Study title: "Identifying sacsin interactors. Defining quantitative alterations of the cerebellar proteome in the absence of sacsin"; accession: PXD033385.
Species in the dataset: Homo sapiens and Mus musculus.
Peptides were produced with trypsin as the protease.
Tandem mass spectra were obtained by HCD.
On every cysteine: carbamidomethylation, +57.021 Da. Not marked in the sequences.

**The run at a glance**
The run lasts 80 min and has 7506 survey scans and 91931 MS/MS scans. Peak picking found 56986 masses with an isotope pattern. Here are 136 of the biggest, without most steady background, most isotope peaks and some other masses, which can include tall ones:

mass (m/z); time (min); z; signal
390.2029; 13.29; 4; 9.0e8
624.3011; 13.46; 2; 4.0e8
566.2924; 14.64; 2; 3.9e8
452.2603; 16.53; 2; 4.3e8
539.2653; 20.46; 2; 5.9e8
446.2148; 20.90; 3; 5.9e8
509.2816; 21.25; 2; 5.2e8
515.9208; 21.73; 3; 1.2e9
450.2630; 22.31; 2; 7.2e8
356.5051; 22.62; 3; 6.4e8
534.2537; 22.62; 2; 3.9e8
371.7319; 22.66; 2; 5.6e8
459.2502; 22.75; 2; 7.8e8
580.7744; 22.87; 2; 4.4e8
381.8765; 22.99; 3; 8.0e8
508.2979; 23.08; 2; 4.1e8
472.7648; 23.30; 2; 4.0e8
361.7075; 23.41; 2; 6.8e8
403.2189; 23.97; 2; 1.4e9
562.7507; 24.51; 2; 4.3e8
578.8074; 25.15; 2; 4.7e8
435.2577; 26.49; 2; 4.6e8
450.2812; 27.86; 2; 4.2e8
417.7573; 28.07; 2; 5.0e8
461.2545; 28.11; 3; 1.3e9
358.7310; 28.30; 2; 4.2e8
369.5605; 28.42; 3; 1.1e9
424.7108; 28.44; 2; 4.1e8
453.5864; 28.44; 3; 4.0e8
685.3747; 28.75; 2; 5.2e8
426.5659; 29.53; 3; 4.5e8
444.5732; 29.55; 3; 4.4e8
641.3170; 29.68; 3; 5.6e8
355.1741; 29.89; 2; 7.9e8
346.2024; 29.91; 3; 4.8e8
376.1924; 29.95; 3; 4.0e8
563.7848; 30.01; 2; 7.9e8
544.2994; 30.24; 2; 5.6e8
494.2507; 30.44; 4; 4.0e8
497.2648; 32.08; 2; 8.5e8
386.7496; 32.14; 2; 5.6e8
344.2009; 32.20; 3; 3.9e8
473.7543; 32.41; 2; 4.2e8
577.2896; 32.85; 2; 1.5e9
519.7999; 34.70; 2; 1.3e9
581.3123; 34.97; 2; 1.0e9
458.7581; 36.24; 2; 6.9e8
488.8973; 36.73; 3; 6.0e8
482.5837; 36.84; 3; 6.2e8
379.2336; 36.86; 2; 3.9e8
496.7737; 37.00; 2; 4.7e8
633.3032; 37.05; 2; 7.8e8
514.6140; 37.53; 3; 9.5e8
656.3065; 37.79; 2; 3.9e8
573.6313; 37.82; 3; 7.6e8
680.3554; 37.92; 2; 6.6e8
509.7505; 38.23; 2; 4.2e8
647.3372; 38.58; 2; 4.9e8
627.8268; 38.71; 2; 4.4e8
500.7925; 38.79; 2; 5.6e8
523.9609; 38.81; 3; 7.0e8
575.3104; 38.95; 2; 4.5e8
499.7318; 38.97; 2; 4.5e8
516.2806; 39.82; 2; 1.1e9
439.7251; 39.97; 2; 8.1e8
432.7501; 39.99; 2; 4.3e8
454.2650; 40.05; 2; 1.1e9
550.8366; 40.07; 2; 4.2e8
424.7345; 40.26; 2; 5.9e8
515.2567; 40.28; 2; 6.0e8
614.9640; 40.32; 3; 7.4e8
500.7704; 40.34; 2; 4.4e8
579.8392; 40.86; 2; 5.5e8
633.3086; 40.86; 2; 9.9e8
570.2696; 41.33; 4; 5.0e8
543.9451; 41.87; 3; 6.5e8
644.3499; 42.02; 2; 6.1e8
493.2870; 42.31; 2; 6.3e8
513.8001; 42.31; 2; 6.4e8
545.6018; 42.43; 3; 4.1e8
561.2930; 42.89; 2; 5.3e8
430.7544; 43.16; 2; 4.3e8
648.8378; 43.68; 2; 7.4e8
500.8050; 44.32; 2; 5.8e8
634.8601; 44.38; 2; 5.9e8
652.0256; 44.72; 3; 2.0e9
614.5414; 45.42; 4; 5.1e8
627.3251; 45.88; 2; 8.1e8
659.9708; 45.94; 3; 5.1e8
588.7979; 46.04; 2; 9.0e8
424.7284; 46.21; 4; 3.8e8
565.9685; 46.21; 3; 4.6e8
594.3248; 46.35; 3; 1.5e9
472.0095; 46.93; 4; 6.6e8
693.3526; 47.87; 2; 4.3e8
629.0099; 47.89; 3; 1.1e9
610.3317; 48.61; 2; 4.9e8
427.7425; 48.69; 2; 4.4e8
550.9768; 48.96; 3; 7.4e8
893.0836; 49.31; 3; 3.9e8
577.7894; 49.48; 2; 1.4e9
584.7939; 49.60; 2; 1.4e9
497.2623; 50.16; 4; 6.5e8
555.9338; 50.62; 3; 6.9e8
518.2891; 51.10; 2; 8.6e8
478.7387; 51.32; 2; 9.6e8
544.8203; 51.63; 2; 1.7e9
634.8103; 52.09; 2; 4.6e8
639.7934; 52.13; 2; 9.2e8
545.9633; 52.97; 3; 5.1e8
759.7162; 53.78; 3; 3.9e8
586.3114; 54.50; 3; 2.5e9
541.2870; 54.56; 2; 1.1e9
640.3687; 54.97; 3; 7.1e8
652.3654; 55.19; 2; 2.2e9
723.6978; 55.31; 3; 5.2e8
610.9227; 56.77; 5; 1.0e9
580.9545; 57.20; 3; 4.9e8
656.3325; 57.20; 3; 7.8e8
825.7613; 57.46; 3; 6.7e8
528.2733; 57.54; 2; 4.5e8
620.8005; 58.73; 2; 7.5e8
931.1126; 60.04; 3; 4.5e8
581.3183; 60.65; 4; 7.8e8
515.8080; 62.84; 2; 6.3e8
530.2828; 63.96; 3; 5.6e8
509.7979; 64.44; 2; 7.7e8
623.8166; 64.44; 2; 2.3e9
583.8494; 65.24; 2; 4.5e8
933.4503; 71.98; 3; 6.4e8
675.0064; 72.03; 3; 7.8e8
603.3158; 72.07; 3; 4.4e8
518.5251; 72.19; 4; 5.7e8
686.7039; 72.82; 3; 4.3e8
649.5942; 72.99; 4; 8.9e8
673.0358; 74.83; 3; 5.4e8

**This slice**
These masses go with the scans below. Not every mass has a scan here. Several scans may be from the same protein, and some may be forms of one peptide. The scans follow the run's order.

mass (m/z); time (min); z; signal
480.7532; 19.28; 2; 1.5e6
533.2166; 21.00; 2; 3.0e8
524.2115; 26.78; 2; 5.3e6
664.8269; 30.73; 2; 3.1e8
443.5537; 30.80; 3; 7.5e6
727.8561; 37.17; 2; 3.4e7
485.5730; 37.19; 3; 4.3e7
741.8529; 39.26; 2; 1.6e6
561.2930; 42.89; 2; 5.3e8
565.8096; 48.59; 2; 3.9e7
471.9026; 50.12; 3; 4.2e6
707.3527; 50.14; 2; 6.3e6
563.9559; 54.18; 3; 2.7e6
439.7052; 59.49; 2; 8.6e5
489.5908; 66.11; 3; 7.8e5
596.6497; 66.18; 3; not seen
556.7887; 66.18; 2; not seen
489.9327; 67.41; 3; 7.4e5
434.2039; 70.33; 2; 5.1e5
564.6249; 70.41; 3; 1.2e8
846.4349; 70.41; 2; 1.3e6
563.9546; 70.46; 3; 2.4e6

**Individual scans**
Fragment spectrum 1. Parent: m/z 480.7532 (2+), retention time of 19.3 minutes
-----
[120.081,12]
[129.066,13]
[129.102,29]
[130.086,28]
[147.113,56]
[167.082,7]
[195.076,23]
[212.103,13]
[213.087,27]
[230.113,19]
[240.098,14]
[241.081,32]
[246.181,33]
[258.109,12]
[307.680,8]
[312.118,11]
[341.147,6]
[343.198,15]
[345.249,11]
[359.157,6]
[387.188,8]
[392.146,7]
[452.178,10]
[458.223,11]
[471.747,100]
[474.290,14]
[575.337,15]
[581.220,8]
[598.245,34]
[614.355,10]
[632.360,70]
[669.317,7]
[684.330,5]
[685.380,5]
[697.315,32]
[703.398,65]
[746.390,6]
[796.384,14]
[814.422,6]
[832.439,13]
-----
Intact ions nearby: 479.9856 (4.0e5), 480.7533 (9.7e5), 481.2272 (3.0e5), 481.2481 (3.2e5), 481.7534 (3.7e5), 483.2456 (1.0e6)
Potential peptides:
1) QEAGTEVVK (firm)
Protein: Malate dehydrogenase, mitochondrial (Mdh2, P08249)
Assignments:
-----
[120.081,12] unknown
[129.066,13] internal AG
[129.102,29] y1-H2O
[130.086,28] y1-NH3
[147.113,56] y1
[167.082,7] unknown
[195.076,23] unknown
[212.103,13] unknown
[213.087,27] unknown
[230.113,19] a2
[240.098,14] b2-H2O
[241.081,32] b2-NH3
[246.181,33] y2
[258.109,12] b2
[307.680,8] y6-H2O²⁺
[312.118,11] b3-NH3
[341.147,6] unknown
[343.198,15] y7-H2O²⁺
[345.249,11] y3
[359.157,6] internal EAGT
[387.188,8] internal GTEV
[392.146,7] unknown
[452.178,10] unknown
[458.223,11] unknown
[471.747,100] p-H2O²⁺
[474.290,14] y4
[575.337,15] y5
[581.220,8] unknown
[598.245,34] b6-H2O
[614.355,10] y6-H2O
[632.360,70] y6
[669.317,7] unknown
[684.330,5] unknown
[685.380,5] y7-H2O
[697.315,32] b7-H2O
[703.398,65] y7
[746.390,6] unknown
[796.384,14] b8-H2O
[814.422,6] y8-H2O
[832.439,13] y8
-----

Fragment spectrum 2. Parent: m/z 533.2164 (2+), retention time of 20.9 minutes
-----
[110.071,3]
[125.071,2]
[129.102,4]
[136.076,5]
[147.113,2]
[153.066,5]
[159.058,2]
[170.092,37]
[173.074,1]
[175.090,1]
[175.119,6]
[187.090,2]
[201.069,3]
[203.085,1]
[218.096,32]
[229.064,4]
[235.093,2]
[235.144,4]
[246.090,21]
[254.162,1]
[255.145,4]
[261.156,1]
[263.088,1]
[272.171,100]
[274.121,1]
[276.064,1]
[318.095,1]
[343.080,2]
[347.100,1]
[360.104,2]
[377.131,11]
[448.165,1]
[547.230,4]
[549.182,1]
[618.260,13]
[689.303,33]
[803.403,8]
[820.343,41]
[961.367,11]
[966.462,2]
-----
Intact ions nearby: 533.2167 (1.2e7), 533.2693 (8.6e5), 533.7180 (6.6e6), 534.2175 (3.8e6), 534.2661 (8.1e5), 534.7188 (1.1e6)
Potential peptides:
1) NMMAACDPR (firm)
Protein: Tubulin beta-4B chain (Tubb4b, P68372) (or a close relative)
Assignments:
-----
[110.071,3] unknown
[125.071,2] unknown
[129.102,4] unknown
[136.076,5] unknown
[147.113,2] unknown
[153.066,5] unknown
[159.058,2] unknown
[170.092,37] unknown
[173.074,1] unknown
[175.090,1] internal MA-CO
[175.119,6] y1
[187.090,2] unknown
[201.069,3] unknown
[203.085,1] internal MA
[218.096,32] a2
[229.064,4] b2-NH3
[235.093,2] internal MM-CO
[235.144,4] unknown
[246.090,21] b2
[254.162,1] y2-H2O
[255.145,4] y2-NH3
[261.156,1] unknown
[263.088,1] internal MM
[272.171,100] y2
[274.121,1] y4²⁺
[276.064,1] internal CD
[318.095,1] unknown
[343.080,2] unknown
[347.100,1] internal ACD
[360.104,2] b3-NH3
[377.131,11] b3
[448.165,1] b4
[547.230,4] y4
[549.182,1] unknown
[618.260,13] y5
[689.303,33] y6
[803.403,8] unknown
[820.343,41] y7
[961.367,11] unknown
[966.462,2] unknown
-----

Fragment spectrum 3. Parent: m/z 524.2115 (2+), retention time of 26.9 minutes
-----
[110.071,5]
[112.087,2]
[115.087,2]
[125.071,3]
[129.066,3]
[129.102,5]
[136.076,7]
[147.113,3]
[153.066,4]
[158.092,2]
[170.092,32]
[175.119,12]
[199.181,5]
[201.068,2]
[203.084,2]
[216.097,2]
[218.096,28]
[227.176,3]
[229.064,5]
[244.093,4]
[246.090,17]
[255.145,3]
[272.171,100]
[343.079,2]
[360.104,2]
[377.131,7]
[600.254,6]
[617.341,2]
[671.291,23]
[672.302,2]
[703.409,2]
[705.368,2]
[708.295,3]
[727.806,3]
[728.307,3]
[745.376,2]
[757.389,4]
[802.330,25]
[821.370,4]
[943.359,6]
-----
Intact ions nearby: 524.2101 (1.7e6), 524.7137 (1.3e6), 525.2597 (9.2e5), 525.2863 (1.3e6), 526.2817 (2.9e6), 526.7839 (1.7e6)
Against scan 2, the neutral mass is about 18.01 Da lighter. Recurring here: that scan's b2, b3, y1 and y2. Moved by the same mass: scan 2's y5 to 600.25, y6 to 671.29, y7 to 802.33.
Potential peptides:
1) NMMAACD(-h2o)PR (good)
Protein: Tubulin beta-4B chain (Tubb4b, P68372) (or a close relative)
Assignments:
-----
[110.071,5] unknown
[112.087,2] Imm-R-NH3
[115.087,2] unknown
[125.071,3] unknown
[129.066,3] unknown
[129.102,5] unknown
[136.076,7] unknown
[147.113,3] unknown
[153.066,4] unknown
[158.092,2] y1-NH3
[170.092,32] unknown
[175.119,12] y1
[199.181,5] unknown
[201.068,2] unknown
[203.084,2] internal MA
[216.097,2] unknown
[218.096,28] a2
[227.176,3] unknown
[229.064,5] b2-NH3
[244.093,4] unknown
[246.090,17] b2
[255.145,3] y2-NH3
[272.171,100] y2
[343.079,2] unknown
[360.104,2] b3-NH3
[377.131,7] b3
[600.254,6] y5
[617.341,2] unknown
[671.291,23] y6
[672.302,2] unknown
[703.409,2] unknown
[705.368,2] unknown
[708.295,3] unknown
[727.806,3] unknown
[728.307,3] unknown
[745.376,2] unknown
[757.389,4] unknown
[802.330,25] y7
[821.370,4] unknown
[943.359,6] unknown
-----

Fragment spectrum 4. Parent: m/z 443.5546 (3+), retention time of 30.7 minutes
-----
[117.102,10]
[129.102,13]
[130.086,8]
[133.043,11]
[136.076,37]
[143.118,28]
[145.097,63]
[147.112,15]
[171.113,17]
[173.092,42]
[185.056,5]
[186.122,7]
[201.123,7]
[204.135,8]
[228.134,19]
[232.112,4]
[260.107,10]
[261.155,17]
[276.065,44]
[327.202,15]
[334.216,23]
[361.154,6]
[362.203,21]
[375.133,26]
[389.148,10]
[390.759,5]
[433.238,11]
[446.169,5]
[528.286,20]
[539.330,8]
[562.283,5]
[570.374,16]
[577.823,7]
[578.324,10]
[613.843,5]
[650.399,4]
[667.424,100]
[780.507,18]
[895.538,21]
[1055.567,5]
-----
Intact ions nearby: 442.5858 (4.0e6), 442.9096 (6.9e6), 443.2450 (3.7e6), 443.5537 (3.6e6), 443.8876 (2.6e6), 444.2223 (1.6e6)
Potential peptides:
1) INVYYNEATGGK (firm)
Protein: Tubulin beta-4B chain (Tubb4b, P68372)
Assignments:
-----
[117.102,10] unknown
[129.102,13] y1-H2O
[130.086,8] y1-NH3
[133.043,11] unknown
[136.076,37] Imm-Y
[143.118,28] unknown
[145.097,63] unknown
[147.112,15] y1
[171.113,17] unknown
[173.092,42] y4-NH3²⁺
[185.056,5] unknown
[186.122,7] y2-H2O
[201.123,7] unknown
[204.135,8] y2
[228.134,19] b2
[232.112,4] unknown
[260.107,10] unknown
[261.155,17] y3
[276.065,44] unknown
[327.202,15] b3
[334.216,23] unknown
[361.154,6] unknown
[362.203,21] y4
[375.133,26] unknown
[389.148,10] unknown
[390.759,5] unknown
[433.238,11] y5
[446.169,5] unknown
[528.286,20] unknown
[539.330,8] unknown
[562.283,5] y6
[570.374,16] unknown
[577.823,7] unknown
[578.324,10] unknown
[613.843,5] unknown
[650.399,4] unknown
[667.424,100] unknown
[780.507,18] unknown
[895.538,21] unknown
[1055.567,5] unknown
-----
Probably mixed in: VAVCDIPPRGLK (3+, m/z 442.25): 171.11 b2 | 570.37 y5 | 667.42 y6 | 780.51 y7 | 895.54 y8 | 1055.57 y9

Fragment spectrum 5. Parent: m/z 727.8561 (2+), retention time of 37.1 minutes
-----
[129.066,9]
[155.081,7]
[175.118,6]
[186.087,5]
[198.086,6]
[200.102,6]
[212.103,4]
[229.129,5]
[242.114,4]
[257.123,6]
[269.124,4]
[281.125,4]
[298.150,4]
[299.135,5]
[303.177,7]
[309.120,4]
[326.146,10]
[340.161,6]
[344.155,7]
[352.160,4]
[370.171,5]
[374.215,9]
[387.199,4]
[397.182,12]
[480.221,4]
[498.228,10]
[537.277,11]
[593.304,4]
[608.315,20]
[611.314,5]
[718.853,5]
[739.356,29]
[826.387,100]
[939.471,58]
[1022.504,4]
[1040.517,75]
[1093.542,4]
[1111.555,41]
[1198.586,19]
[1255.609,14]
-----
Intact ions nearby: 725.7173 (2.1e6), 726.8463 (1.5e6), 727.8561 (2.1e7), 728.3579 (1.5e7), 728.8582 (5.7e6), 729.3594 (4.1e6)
Potential peptides:
1) AGAGSATLSMAYAGAR (firm)
Protein: Malate dehydrogenase, mitochondrial (Mdh2, P08249)
Assignments:
-----
[129.066,9] b2
[155.081,7] unknown
[175.118,6] y1
[186.087,5] internal GAG
[198.086,6] unknown
[200.102,6] b3
[212.103,4] unknown
[229.129,5] y2-NH3
[242.114,4] unknown
[257.123,6] b4
[269.124,4] unknown
[281.125,4] unknown
[298.150,4] unknown
[299.135,5] unknown
[303.177,7] y3
[309.120,4] unknown
[326.146,10] b5-H2O
[340.161,6] unknown
[344.155,7] b5
[352.160,4] unknown
[370.171,5] unknown
[374.215,9] y4
[387.199,4] unknown
[397.182,12] b6-H2O
[480.221,4] unknown
[498.228,10] b7-H2O
[537.277,11] y5
[593.304,4] unknown
[608.315,20] y6
[611.314,5] b8-H2O
[718.853,5] p-H2O²⁺
[739.356,29] y7
[826.387,100] y8
[939.471,58] y9
[1022.504,4] y10-H2O
[1040.517,75] y10
[1093.542,4] y11-H2O
[1111.555,41] y11
[1198.586,19] y12
[1255.609,14] y13
-----

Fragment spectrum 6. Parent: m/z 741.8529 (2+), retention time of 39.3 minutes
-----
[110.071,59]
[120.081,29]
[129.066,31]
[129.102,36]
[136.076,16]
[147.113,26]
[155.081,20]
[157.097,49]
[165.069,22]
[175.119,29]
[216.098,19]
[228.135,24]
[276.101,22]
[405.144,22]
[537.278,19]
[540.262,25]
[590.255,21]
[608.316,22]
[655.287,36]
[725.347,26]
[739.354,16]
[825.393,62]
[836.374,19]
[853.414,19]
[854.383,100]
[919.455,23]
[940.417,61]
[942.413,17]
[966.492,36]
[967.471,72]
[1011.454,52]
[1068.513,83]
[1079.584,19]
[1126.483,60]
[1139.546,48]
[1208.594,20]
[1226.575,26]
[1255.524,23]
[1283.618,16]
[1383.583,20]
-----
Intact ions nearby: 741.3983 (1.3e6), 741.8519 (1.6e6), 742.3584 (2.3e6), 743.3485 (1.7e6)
Compared with scan 5, this peptide measures about 27.99 Da heavier. The peaks in common include that scan's b2, y1, y5, y6 and y7. Shifted by that mass: scan 5's y8 to 854.38, y9 to 967.47, y10 to 1068.51, y11 to 1139.55, y12 to 1226.58.
Potential peptides:
1) AGAGSATLS(fo)MAYAGAR (good)
Protein: Malate dehydrogenase, mitochondrial (Mdh2, P08249)
Assignments:
-----
[110.071,59] unknown
[120.081,29] unknown
[129.066,31] b2
[129.102,36] unknown
[136.076,16] Imm-Y
[147.113,26] unknown
[155.081,20] unknown
[157.097,49] unknown
[165.069,22] unknown
[175.119,29] y1
[216.098,19] internal AGS
[228.135,24] unknown
[276.101,22] unknown
[405.144,22] unknown
[537.278,19] y5
[540.262,25] unknown
[590.255,21] unknown
[608.316,22] y6
[655.287,36] unknown
[725.347,26] unknown
[739.354,16] y7
[825.393,62] unknown
[836.374,19] y8-H2O
[853.414,19] unknown
[854.383,100] y8
[919.455,23] unknown
[940.417,61] unknown
[942.413,17] unknown
[966.492,36] unknown
[967.471,72] y9
[1011.454,52] unknown
[1068.513,83] y10
[1079.584,19] unknown
[1126.483,60] unknown
[1139.546,48] y11
[1208.594,20] unknown
[1226.575,26] y12
[1255.524,23] unknown
[1283.618,16] unknown
[1383.583,20] unknown
-----

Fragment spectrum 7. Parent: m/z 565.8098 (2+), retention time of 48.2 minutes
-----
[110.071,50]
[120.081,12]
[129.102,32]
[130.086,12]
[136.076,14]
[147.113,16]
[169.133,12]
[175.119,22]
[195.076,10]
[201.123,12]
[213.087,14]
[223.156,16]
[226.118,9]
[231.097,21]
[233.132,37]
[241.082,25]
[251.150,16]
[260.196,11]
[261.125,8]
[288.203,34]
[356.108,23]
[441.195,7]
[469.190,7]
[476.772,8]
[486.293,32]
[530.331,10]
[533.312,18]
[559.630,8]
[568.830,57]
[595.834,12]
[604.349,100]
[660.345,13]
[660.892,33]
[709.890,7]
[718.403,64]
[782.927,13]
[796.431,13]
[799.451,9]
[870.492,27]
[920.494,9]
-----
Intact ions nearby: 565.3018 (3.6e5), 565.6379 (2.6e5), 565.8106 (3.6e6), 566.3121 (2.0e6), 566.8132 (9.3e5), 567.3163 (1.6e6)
Potential peptides:
1) M(ox)IAEAIPELK (firm)
Protein: Malate dehydrogenase, mitochondrial (Mdh2, P08249)
Assignments:
-----
[110.071,50] unknown
[120.081,12] unknown
[129.102,32] y1-H2O
[130.086,12] y1-NH3
[136.076,14] unknown
[147.113,16] y1
[169.133,12] unknown
[175.119,22] unknown
[195.076,10] unknown
[201.123,12] unknown
[213.087,14] unknown
[223.156,16] unknown
[226.118,9] unknown
[231.097,21] unknown
[233.132,37] a2
[241.082,25] unknown
[251.150,16] unknown
[260.196,11] y2
[261.125,8] b2
[288.203,34] unknown
[356.108,23] unknown
[441.195,7] unknown
[469.190,7] unknown
[476.772,8] unknown
[486.293,32] y4
[530.331,10] unknown
[533.312,18] unknown
[559.630,8] unknown
[568.830,57] unknown
[595.834,12] unknown
[604.349,100] unknown
[660.345,13] unknown
[660.892,33] unknown
[709.890,7] unknown
[718.403,64] unknown
[782.927,13] unknown
[796.431,13] unknown
[799.451,9] y7
[870.492,27] y8
[920.494,9] unknown
-----

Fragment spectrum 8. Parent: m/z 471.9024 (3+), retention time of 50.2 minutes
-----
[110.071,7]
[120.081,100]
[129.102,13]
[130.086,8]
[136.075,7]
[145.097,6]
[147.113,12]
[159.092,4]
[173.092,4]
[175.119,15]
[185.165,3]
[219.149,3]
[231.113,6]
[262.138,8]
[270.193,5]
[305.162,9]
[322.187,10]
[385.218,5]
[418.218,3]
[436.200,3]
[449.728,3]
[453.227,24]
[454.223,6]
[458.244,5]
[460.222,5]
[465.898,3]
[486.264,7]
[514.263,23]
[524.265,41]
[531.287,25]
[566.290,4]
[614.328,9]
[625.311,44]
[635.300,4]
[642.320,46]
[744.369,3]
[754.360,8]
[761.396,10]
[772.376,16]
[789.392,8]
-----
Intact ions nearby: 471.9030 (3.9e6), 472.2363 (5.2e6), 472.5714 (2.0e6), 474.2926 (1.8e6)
Potential peptides:
1) RIS(fo)EQFTAMFR (good)
Protein: Tubulin beta-4B chain (Tubb4b, P68372) (or a close relative)
Assignments:
-----
[110.071,7] unknown
[120.081,100] Imm-F
[129.102,13] unknown
[130.086,8] unknown
[136.075,7] unknown
[145.097,6] internal TA-CO
[147.113,12] unknown
[159.092,4] unknown
[173.092,4] internal TA
[175.119,15] y1
[185.165,3] unknown
[219.149,3] unknown
[231.113,6] unknown
[262.138,8] unknown
[270.193,5] b2
[305.162,9] y2-NH3
[322.187,10] y2
[385.218,5] b3
[418.218,3] unknown
[436.200,3] y3-NH3
[449.728,3] unknown
[453.227,24] y3
[454.223,6] unknown
[458.244,5] unknown
[460.222,5] unknown
[465.898,3] p-H2O³⁺
[486.264,7] a4
[514.263,23] b4
[524.265,41] y4
[531.287,25] unknown
[566.290,4] unknown
[614.328,9] a5
[625.311,44] y5
[635.300,4] unknown
[642.320,46] b5
[744.369,3] unknown
[754.360,8] unknown
[761.396,10] a6
[772.376,16] y6
[789.392,8] b6
-----

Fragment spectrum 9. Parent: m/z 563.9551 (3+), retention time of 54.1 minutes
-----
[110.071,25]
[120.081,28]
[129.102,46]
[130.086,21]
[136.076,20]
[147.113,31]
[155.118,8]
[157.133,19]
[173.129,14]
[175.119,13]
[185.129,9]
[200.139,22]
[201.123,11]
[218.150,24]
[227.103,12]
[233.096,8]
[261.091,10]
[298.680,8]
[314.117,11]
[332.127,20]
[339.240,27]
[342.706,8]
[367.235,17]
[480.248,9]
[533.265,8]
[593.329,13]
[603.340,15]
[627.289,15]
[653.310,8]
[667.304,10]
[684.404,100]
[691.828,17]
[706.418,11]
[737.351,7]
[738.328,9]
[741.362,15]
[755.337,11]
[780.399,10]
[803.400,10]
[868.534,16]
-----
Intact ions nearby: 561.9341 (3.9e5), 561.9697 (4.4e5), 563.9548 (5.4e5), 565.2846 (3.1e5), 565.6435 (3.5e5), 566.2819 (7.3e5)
Potential peptides:
1) ALTVPE(-h2o)LTQQM(ox)FDAK (tentative)
2) ALTVPELT(-h2o)QQM(ox)FDAK (speculative)
3) ALT(-h2o)VPELTQQM(ox)FDAK (speculative)
Protein: Tubulin beta-4B chain (Tubb4b, P68372) (or a close relative)
Assignments for the leading candidate:
-----
[110.071,25] unknown
[120.081,28] Imm-F
[129.102,46] y1-H2O
[130.086,21] y1-NH3
[136.076,20] unknown
[147.113,31] y1
[155.118,8] unknown
[157.133,19] a2
[173.129,14] unknown
[175.119,13] unknown
[185.129,9] b2
[200.139,22] y2-H2O
[201.123,11] y2-NH3
[218.150,24] y2
[227.103,12] unknown
[233.096,8] unknown
[261.091,10] unknown
[298.680,8] unknown
[314.117,11] unknown
[332.127,20] unknown
[339.240,27] unknown
[342.706,8] unknown
[367.235,17] b4-H2O
[480.248,9] y4
[533.265,8] unknown
[593.329,13] b6
[603.340,15] unknown
[627.289,15] y5
[653.310,8] y11²⁺
[667.304,10] unknown
[684.404,100] unknown
[691.828,17] unknown
[706.418,11] b7
[737.351,7] unknown
[738.328,9] unknown
[741.362,15] unknown
[755.337,11] y6
[780.399,10] unknown
[803.400,10] unknown
[868.534,16] unknown
-----

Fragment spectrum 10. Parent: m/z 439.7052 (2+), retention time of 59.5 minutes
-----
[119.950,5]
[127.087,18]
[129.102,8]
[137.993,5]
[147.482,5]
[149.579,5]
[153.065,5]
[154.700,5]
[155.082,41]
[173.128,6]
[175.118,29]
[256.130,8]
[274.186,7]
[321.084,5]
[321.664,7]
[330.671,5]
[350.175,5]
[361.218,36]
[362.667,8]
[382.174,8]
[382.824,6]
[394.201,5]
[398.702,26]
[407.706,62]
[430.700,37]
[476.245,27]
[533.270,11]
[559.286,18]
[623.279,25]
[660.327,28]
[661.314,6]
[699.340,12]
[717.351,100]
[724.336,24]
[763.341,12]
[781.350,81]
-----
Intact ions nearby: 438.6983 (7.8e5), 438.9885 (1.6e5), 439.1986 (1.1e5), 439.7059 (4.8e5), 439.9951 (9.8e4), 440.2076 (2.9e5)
Potential peptides:
1) PGTM(ox)DSVR (firm)
Protein: Tubulin beta-4B chain (Tubb4b, P68372) (or a close relative)
Assignments:
-----
[119.950,5] unknown
[127.087,18] a2
[129.102,8] unknown
[137.993,5] unknown
[147.482,5] unknown
[149.579,5] unknown
[153.065,5] unknown
[154.700,5] unknown
[155.082,41] b2
[173.128,6] unknown
[175.118,29] y1
[256.130,8] b3
[274.186,7] y2
[321.084,5] unknown
[321.664,7] unknown
[330.671,5] unknown
[350.175,5] unknown
[361.218,36] y3
[362.667,8] y6²⁺
[382.174,8] y7-H2O²⁺
[382.824,6] unknown
[394.201,5] unknown
[398.702,26] unknown
[407.706,62] p-CH4SO²⁺
[430.700,37] p-H2O²⁺
[476.245,27] y4
[533.270,11] unknown
[559.286,18] y5-CH4SO
[623.279,25] y5
[660.327,28] y6-CH4SO
[661.314,6] unknown
[699.340,12] unknown
[717.351,100] y7-CH4SO
[724.336,24] unknown
[763.341,12] y7-H2O
[781.350,81] y7
-----

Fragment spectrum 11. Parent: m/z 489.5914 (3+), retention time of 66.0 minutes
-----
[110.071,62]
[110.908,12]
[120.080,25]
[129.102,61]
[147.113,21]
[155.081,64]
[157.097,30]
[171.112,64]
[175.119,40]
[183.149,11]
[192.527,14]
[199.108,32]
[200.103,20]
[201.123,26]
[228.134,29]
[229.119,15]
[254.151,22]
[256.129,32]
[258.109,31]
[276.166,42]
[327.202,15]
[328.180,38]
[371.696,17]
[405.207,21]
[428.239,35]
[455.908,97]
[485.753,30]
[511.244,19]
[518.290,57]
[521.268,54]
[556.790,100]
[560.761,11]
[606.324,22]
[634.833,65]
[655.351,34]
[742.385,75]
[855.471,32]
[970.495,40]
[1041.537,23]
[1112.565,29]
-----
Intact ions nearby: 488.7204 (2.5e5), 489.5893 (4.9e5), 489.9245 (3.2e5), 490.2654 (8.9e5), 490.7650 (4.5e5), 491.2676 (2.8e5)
Potential peptides:
1) TPGVAADLSHIETR (firm)
Protein: Malate dehydrogenase, mitochondrial (Mdh2, P08249)
Assignments:
-----
[110.071,62] Imm-H
[110.908,12] unknown
[120.080,25] unknown
[129.102,61] internal GV-CO
[147.113,21] unknown
[155.081,64] internal PG
[157.097,30] internal GV
[171.112,64] a2
[175.119,40] y1
[183.149,11] unknown
[192.527,14] unknown
[199.108,32] b2
[200.103,20] unknown
[201.123,26] internal LS
[228.134,29] a3
[229.119,15] internal DL
[254.151,22] internal PGV
[256.129,32] b3
[258.109,31] internal AAD
[276.166,42] y2
[327.202,15] unknown
[328.180,38] y5²⁺
[371.696,17] y6²⁺
[405.207,21] y3
[428.239,35] y7²⁺
[455.908,97] y13³⁺
[485.753,30] y8²⁺
[511.244,19] unknown
[518.290,57] y4
[521.268,54] y9²⁺
[556.790,100] y10²⁺
[560.761,11] unknown
[606.324,22] y11²⁺
[634.833,65] y12²⁺
[655.351,34] y5
[742.385,75] y6
[855.471,32] y7
[970.495,40] y8
[1041.537,23] y9
[1112.565,29] y10
-----

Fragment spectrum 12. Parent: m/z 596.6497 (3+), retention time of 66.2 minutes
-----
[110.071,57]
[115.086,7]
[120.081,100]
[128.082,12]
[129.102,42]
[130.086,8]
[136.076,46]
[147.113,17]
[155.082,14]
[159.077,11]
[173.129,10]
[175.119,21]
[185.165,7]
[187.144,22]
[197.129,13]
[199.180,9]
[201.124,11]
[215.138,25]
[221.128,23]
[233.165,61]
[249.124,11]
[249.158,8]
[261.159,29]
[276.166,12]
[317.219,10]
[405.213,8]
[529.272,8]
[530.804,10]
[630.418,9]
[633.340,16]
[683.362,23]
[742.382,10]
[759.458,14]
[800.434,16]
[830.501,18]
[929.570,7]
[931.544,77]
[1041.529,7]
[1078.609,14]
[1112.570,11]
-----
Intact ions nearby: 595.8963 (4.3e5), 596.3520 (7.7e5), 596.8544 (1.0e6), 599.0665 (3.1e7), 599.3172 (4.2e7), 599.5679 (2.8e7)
Compared with scan 11, the neutral mass is about 321.17 Da heavier. The peaks in common include scan 11's y1, y2, y3, y6, y9 and y10.
Potential peptides:
1) IAHTPGVAADLSHIETR (good)
Protein: Malate dehydrogenase, mitochondrial (Mdh2, P08249)
Assignments:
-----
[110.071,57] Imm-H
[115.086,7] unknown
[120.081,100] unknown
[128.082,12] unknown
[129.102,42] unknown
[130.086,8] unknown
[136.076,46] unknown
[147.113,17] unknown
[155.082,14] unknown
[159.077,11] unknown
[173.129,10] unknown
[175.119,21] y1
[185.165,7] unknown
[187.144,22] unknown
[197.129,13] unknown
[199.180,9] unknown
[201.124,11] unknown
[215.138,25] unknown
[221.128,23] unknown
[233.165,61] unknown
[249.124,11] unknown
[249.158,8] unknown
[261.159,29] unknown
[276.166,12] y2
[317.219,10] unknown
[405.213,8] y3
[529.272,8] unknown
[530.804,10] unknown
[630.418,9] unknown
[633.340,16] unknown
[683.362,23] y13²⁺
[742.382,10] y6
[759.458,14] unknown
[800.434,16] b9-H2O
[830.501,18] unknown
[929.570,7] unknown
[931.544,77] unknown
[1041.529,7] y9
[1078.609,14] unknown
[1112.570,11] y10
-----

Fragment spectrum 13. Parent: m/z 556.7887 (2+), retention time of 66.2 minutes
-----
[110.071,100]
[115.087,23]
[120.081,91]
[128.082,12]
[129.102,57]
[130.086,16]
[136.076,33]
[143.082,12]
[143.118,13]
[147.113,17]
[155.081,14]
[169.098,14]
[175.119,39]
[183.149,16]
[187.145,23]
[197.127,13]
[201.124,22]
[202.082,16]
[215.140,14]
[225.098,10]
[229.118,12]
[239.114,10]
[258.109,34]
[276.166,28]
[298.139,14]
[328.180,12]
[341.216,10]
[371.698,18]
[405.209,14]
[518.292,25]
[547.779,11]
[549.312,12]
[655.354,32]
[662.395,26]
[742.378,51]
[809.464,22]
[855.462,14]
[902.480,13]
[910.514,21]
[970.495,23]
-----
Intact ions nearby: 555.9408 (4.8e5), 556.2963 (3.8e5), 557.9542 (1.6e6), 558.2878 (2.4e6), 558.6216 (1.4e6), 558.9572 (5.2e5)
Against scan 11, the neutral mass is about 354.19 Da lighter. Shared peaks include scan 11's y3, y4, y5, y5²⁺, y6, y6²⁺, y7 and y8.
Potential peptides:
1) AADLSHIETR (firm)
Protein: Malate dehydrogenase, mitochondrial (Mdh2, P08249)
Assignments:
-----
[110.071,100] Imm-H
[115.087,23] a2
[120.081,91] unknown
[128.082,12] unknown
[129.102,57] unknown
[130.086,16] unknown
[136.076,33] unknown
[143.082,12] b2
[143.118,13] unknown
[147.113,17] unknown
[155.081,14] unknown
[169.098,14] unknown
[175.119,39] y1
[183.149,16] unknown
[187.145,23] unknown
[197.127,13] unknown
[201.124,22] internal LS
[202.082,16] unknown
[215.140,14] unknown
[225.098,10] internal SH
[229.118,12] internal DL
[239.114,10] unknown
[258.109,34] b3
[276.166,28] y2
[298.139,14] b6²⁺
[328.180,12] y5²⁺
[341.216,10] unknown
[371.698,18] y6²⁺
[405.209,14] y3
[518.292,25] y4
[547.779,11] p-H2O²⁺
[549.312,12] unknown
[655.354,32] y5
[662.395,26] unknown
[742.378,51] y6
[809.464,22] unknown
[855.462,14] y7
[902.480,13] unknown
[910.514,21] unknown
[970.495,23] y8
-----

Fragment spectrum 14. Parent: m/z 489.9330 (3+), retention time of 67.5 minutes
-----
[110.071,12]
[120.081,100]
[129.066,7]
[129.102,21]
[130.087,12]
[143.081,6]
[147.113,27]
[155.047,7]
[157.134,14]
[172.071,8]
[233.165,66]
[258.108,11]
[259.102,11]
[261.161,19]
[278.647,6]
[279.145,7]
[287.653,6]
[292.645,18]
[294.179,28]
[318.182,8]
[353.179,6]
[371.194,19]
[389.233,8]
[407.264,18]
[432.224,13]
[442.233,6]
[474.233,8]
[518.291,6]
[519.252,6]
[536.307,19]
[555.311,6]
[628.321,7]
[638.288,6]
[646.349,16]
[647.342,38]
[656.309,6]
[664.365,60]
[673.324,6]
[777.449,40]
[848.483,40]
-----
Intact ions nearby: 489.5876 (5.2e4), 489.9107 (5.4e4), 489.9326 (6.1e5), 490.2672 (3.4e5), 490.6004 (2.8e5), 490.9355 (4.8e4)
Potential peptides:
1) FIGNSTAIQELFK (firm)
Protein: Tubulin beta-4B chain (Tubb4b, P68372) (or a close relative)
Assignments:
-----
[110.071,12] unknown
[120.081,100] Imm-F
[129.066,7] unknown
[129.102,21] y1-H2O
[130.087,12] y1-NH3
[143.081,6] unknown
[147.113,27] y1
[155.047,7] unknown
[157.134,14] unknown
[172.071,8] internal GN
[233.165,66] a2
[258.108,11] internal QE
[259.102,11] internal GNS
[261.161,19] b2
[278.647,6] unknown
[279.145,7] unknown
[287.653,6] unknown
[292.645,18] unknown
[294.179,28] y2
[318.182,8] b3
[353.179,6] internal IQE-H2O
[371.194,19] internal IQE
[389.233,8] y6²⁺
[407.264,18] y3
[432.224,13] b4
[442.233,6] unknown
[474.233,8] unknown
[518.291,6] y4-H2O
[519.252,6] b5
[536.307,19] y4
[555.311,6] unknown
[628.321,7] unknown
[638.288,6] unknown
[646.349,16] y5-H2O
[647.342,38] y5-NH3
[656.309,6] unknown
[664.365,60] y5
[673.324,6] b7-H2O
[777.449,40] y6
[848.483,40] y7
-----

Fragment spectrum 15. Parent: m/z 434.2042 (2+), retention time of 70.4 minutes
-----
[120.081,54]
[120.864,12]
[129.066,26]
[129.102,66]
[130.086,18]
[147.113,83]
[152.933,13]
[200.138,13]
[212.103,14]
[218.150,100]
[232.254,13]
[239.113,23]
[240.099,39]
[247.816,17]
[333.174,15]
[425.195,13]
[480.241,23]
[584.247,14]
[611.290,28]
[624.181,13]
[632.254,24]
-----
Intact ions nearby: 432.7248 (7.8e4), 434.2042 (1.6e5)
Potential peptides:
1) QQMFDAK (firm)
Protein: Tubulin beta-4B chain (Tubb4b, P68372) (or a close relative)
Assignments:
-----
[120.081,54] Imm-F
[120.864,12] unknown
[129.066,26] unknown
[129.102,66] y1-H2O
[130.086,18] y1-NH3
[147.113,83] y1
[152.933,13] unknown
[200.138,13] y2-H2O
[212.103,14] unknown
[218.150,100] y2
[232.254,13] unknown
[239.113,23] b2-H2O
[240.099,39] b2-NH3
[247.816,17] unknown
[333.174,15] y3
[425.195,13] p-H2O²⁺
[480.241,23] y4
[584.247,14] unknown
[611.290,28] y5
[624.181,13] unknown
[632.254,24] b5-H2O
-----

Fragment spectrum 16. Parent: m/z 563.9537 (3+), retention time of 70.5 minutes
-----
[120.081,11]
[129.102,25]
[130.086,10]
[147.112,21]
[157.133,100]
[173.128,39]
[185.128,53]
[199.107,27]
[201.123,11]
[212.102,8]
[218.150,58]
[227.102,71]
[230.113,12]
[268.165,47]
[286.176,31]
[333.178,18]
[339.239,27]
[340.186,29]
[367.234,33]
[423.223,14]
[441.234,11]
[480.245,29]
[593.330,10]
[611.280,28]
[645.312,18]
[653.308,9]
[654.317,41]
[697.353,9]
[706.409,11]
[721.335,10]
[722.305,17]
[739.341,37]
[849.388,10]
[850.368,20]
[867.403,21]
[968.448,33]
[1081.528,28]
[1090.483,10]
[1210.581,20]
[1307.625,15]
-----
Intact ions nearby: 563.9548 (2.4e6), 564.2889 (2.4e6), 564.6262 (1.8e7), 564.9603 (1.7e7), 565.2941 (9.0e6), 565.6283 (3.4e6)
Compared with scan 15, this peptide measures about 822.45 Da heavier. The peaks in common include scan 15's y1, y2, y3, y4 and y5.
Potential peptides:
1) ALTVP(ox)E(-h2o)LTQQMFDAK (good)
Protein: Tubulin beta-4B chain (Tubb4b, P68372) (or a close relative)
Assignments:
-----
[120.081,11] Imm-F
[129.102,25] y1-H2O
[130.086,10] y1-NH3
[147.112,21] y1
[157.133,100] a2
[173.128,39] unknown
[185.128,53] b2
[199.107,27] unknown
[201.123,11] y2-NH3
[212.102,8] internal TQ-H2O
[218.150,58] y2
[227.102,71] unknown
[230.113,12] internal TQ
[268.165,47] b3-H2O
[286.176,31] b3
[333.178,18] y3
[339.239,27] unknown
[340.186,29] unknown
[367.234,33] b4-H2O
[423.223,14] unknown
[441.234,11] unknown
[480.245,29] y4
[593.330,10] unknown
[611.280,28] y5
[645.312,18] unknown
[653.308,9] y11²⁺
[654.317,41] unknown
[697.353,9] unknown
[706.409,11] unknown
[721.335,10] y6-H2O
[722.305,17] unknown
[739.341,37] y6
[849.388,10] y7-H2O
[850.368,20] y7-NH3
[867.403,21] y7
[968.448,33] y8
[1081.528,28] y9
[1090.483,10] unknown
[1210.581,20] unknown
[1307.625,15] unknown
-----

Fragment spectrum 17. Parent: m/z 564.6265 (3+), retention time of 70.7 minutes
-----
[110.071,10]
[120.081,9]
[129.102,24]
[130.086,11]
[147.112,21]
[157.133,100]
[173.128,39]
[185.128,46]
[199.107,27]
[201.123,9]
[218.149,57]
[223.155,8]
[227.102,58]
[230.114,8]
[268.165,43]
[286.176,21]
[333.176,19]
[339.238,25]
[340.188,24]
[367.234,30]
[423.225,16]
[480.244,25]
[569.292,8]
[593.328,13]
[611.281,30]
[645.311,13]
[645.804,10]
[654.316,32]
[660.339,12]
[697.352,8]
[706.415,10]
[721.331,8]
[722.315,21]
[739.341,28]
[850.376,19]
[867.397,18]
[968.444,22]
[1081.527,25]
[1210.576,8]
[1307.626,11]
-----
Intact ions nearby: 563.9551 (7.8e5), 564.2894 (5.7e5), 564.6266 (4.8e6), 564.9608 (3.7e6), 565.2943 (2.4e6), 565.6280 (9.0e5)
Compared with scan 15, this peptide measures about 824.46 Da heavier. The peaks in common include scan 15's y1, y2, y3, y4 and y5.
Potential peptides:
1) ALTVPELTQQMFDAK (firm)
Protein: Tubulin beta-4B chain (Tubb4b, P68372) (or a close relative)
Assignments:
-----
[110.071,10] unknown
[120.081,9] Imm-F
[129.102,24] y1-H2O
[130.086,11] y1-NH3
[147.112,21] y1
[157.133,100] a2
[173.128,39] unknown
[185.128,46] b2
[199.107,27] internal PE-CO
[201.123,9] y2-NH3
[218.149,57] y2
[223.155,8] unknown
[227.102,58] internal PE
[230.114,8] internal TQ
[268.165,43] b3-H2O
[286.176,21] b3
[333.176,19] y3
[339.238,25] unknown
[340.188,24] internal PEL
[367.234,30] b4-H2O
[423.225,16] unknown
[480.244,25] y4
[569.292,8] internal PELTQ
[593.328,13] b6-H2O
[611.281,30] y5
[645.311,13] y11-H2O²⁺
[645.804,10] y11-NH3²⁺
[654.316,32] y11²⁺
[660.339,12] unknown
[697.352,8] internal PELTQQ
[706.415,10] b7-H2O
[721.331,8] y6-H2O
[722.315,21] y6-NH3
[739.341,28] y6
[850.376,19] y7-NH3
[867.397,18] y7
[968.444,22] y8
[1081.527,25] y9
[1210.576,8] y10
[1307.626,11] y11
-----

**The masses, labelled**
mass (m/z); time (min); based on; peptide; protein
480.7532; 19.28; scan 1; QEAGTEVVK; Mdh2
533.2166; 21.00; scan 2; NMMAACDPR; Tubb4b (or a close relative)
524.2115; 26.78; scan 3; NMMAACD(-h2o)PR; Tubb4b (or a close relative)
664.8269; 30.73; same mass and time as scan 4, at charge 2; INVYYNEATGGK; Tubb4b
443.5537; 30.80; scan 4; INVYYNEATGGK; Tubb4b
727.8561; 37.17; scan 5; AGAGSATLSMAYAGAR; Mdh2
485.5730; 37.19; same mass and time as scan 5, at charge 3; AGAGSATLSMAYAGAR; Mdh2
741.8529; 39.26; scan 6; AGAGSATLS(fo)MAYAGAR; Mdh2
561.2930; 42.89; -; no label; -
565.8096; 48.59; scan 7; M(ox)IAEAIPELK; Mdh2
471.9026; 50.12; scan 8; RIS(fo)EQFTAMFR; Tubb4b (or a close relative)
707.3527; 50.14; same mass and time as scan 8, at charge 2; RIS(fo)EQFTAMFR; Tubb4b (or a close relative)
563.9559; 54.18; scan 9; ALTVPE(-h2o)LTQQM(ox)FDAK (site uncertain); Tubb4b (or a close relative)
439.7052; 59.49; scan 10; PGTM(ox)DSVR; Tubb4b (or a close relative)
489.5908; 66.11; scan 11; TPGVAADLSHIETR; Mdh2
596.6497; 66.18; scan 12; IAHTPGVAADLSHIETR; Mdh2
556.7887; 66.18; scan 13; AADLSHIETR; Mdh2
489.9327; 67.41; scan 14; FIGNSTAIQELFK; Tubb4b (or a close relative)
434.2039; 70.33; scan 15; QQMFDAK; Tubb4b (or a close relative)
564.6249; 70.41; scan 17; ALTVPELTQQMFDAK; Tubb4b (or a close relative)
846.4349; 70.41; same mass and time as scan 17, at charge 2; ALTVPELTQQMFDAK; Tubb4b (or a close relative)
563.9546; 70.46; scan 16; ALTVP(ox)E(-h2o)LTQQMFDAK; Tubb4b (or a close relative)

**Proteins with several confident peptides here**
- Scans 1, 5, 6, 7, 11, 12 and 13: 6 peptides of Malate dehydrogenase, mitochondrial (Mdh2, P08249). These scans cover residues 58-74, 231-239, 242-257 and 315-324 of its 338 residues.
- Scans 2, 3, 4, 8, 9, 10, 14, 15, 16 and 17: 7 peptides of Tubulin beta-4B chain (Tubb4b, P68372). These scans cover residues 47-58, 70-77, 283-306 and 367-390 of its 445 residues. 6 of the peptides could also come from a close relative.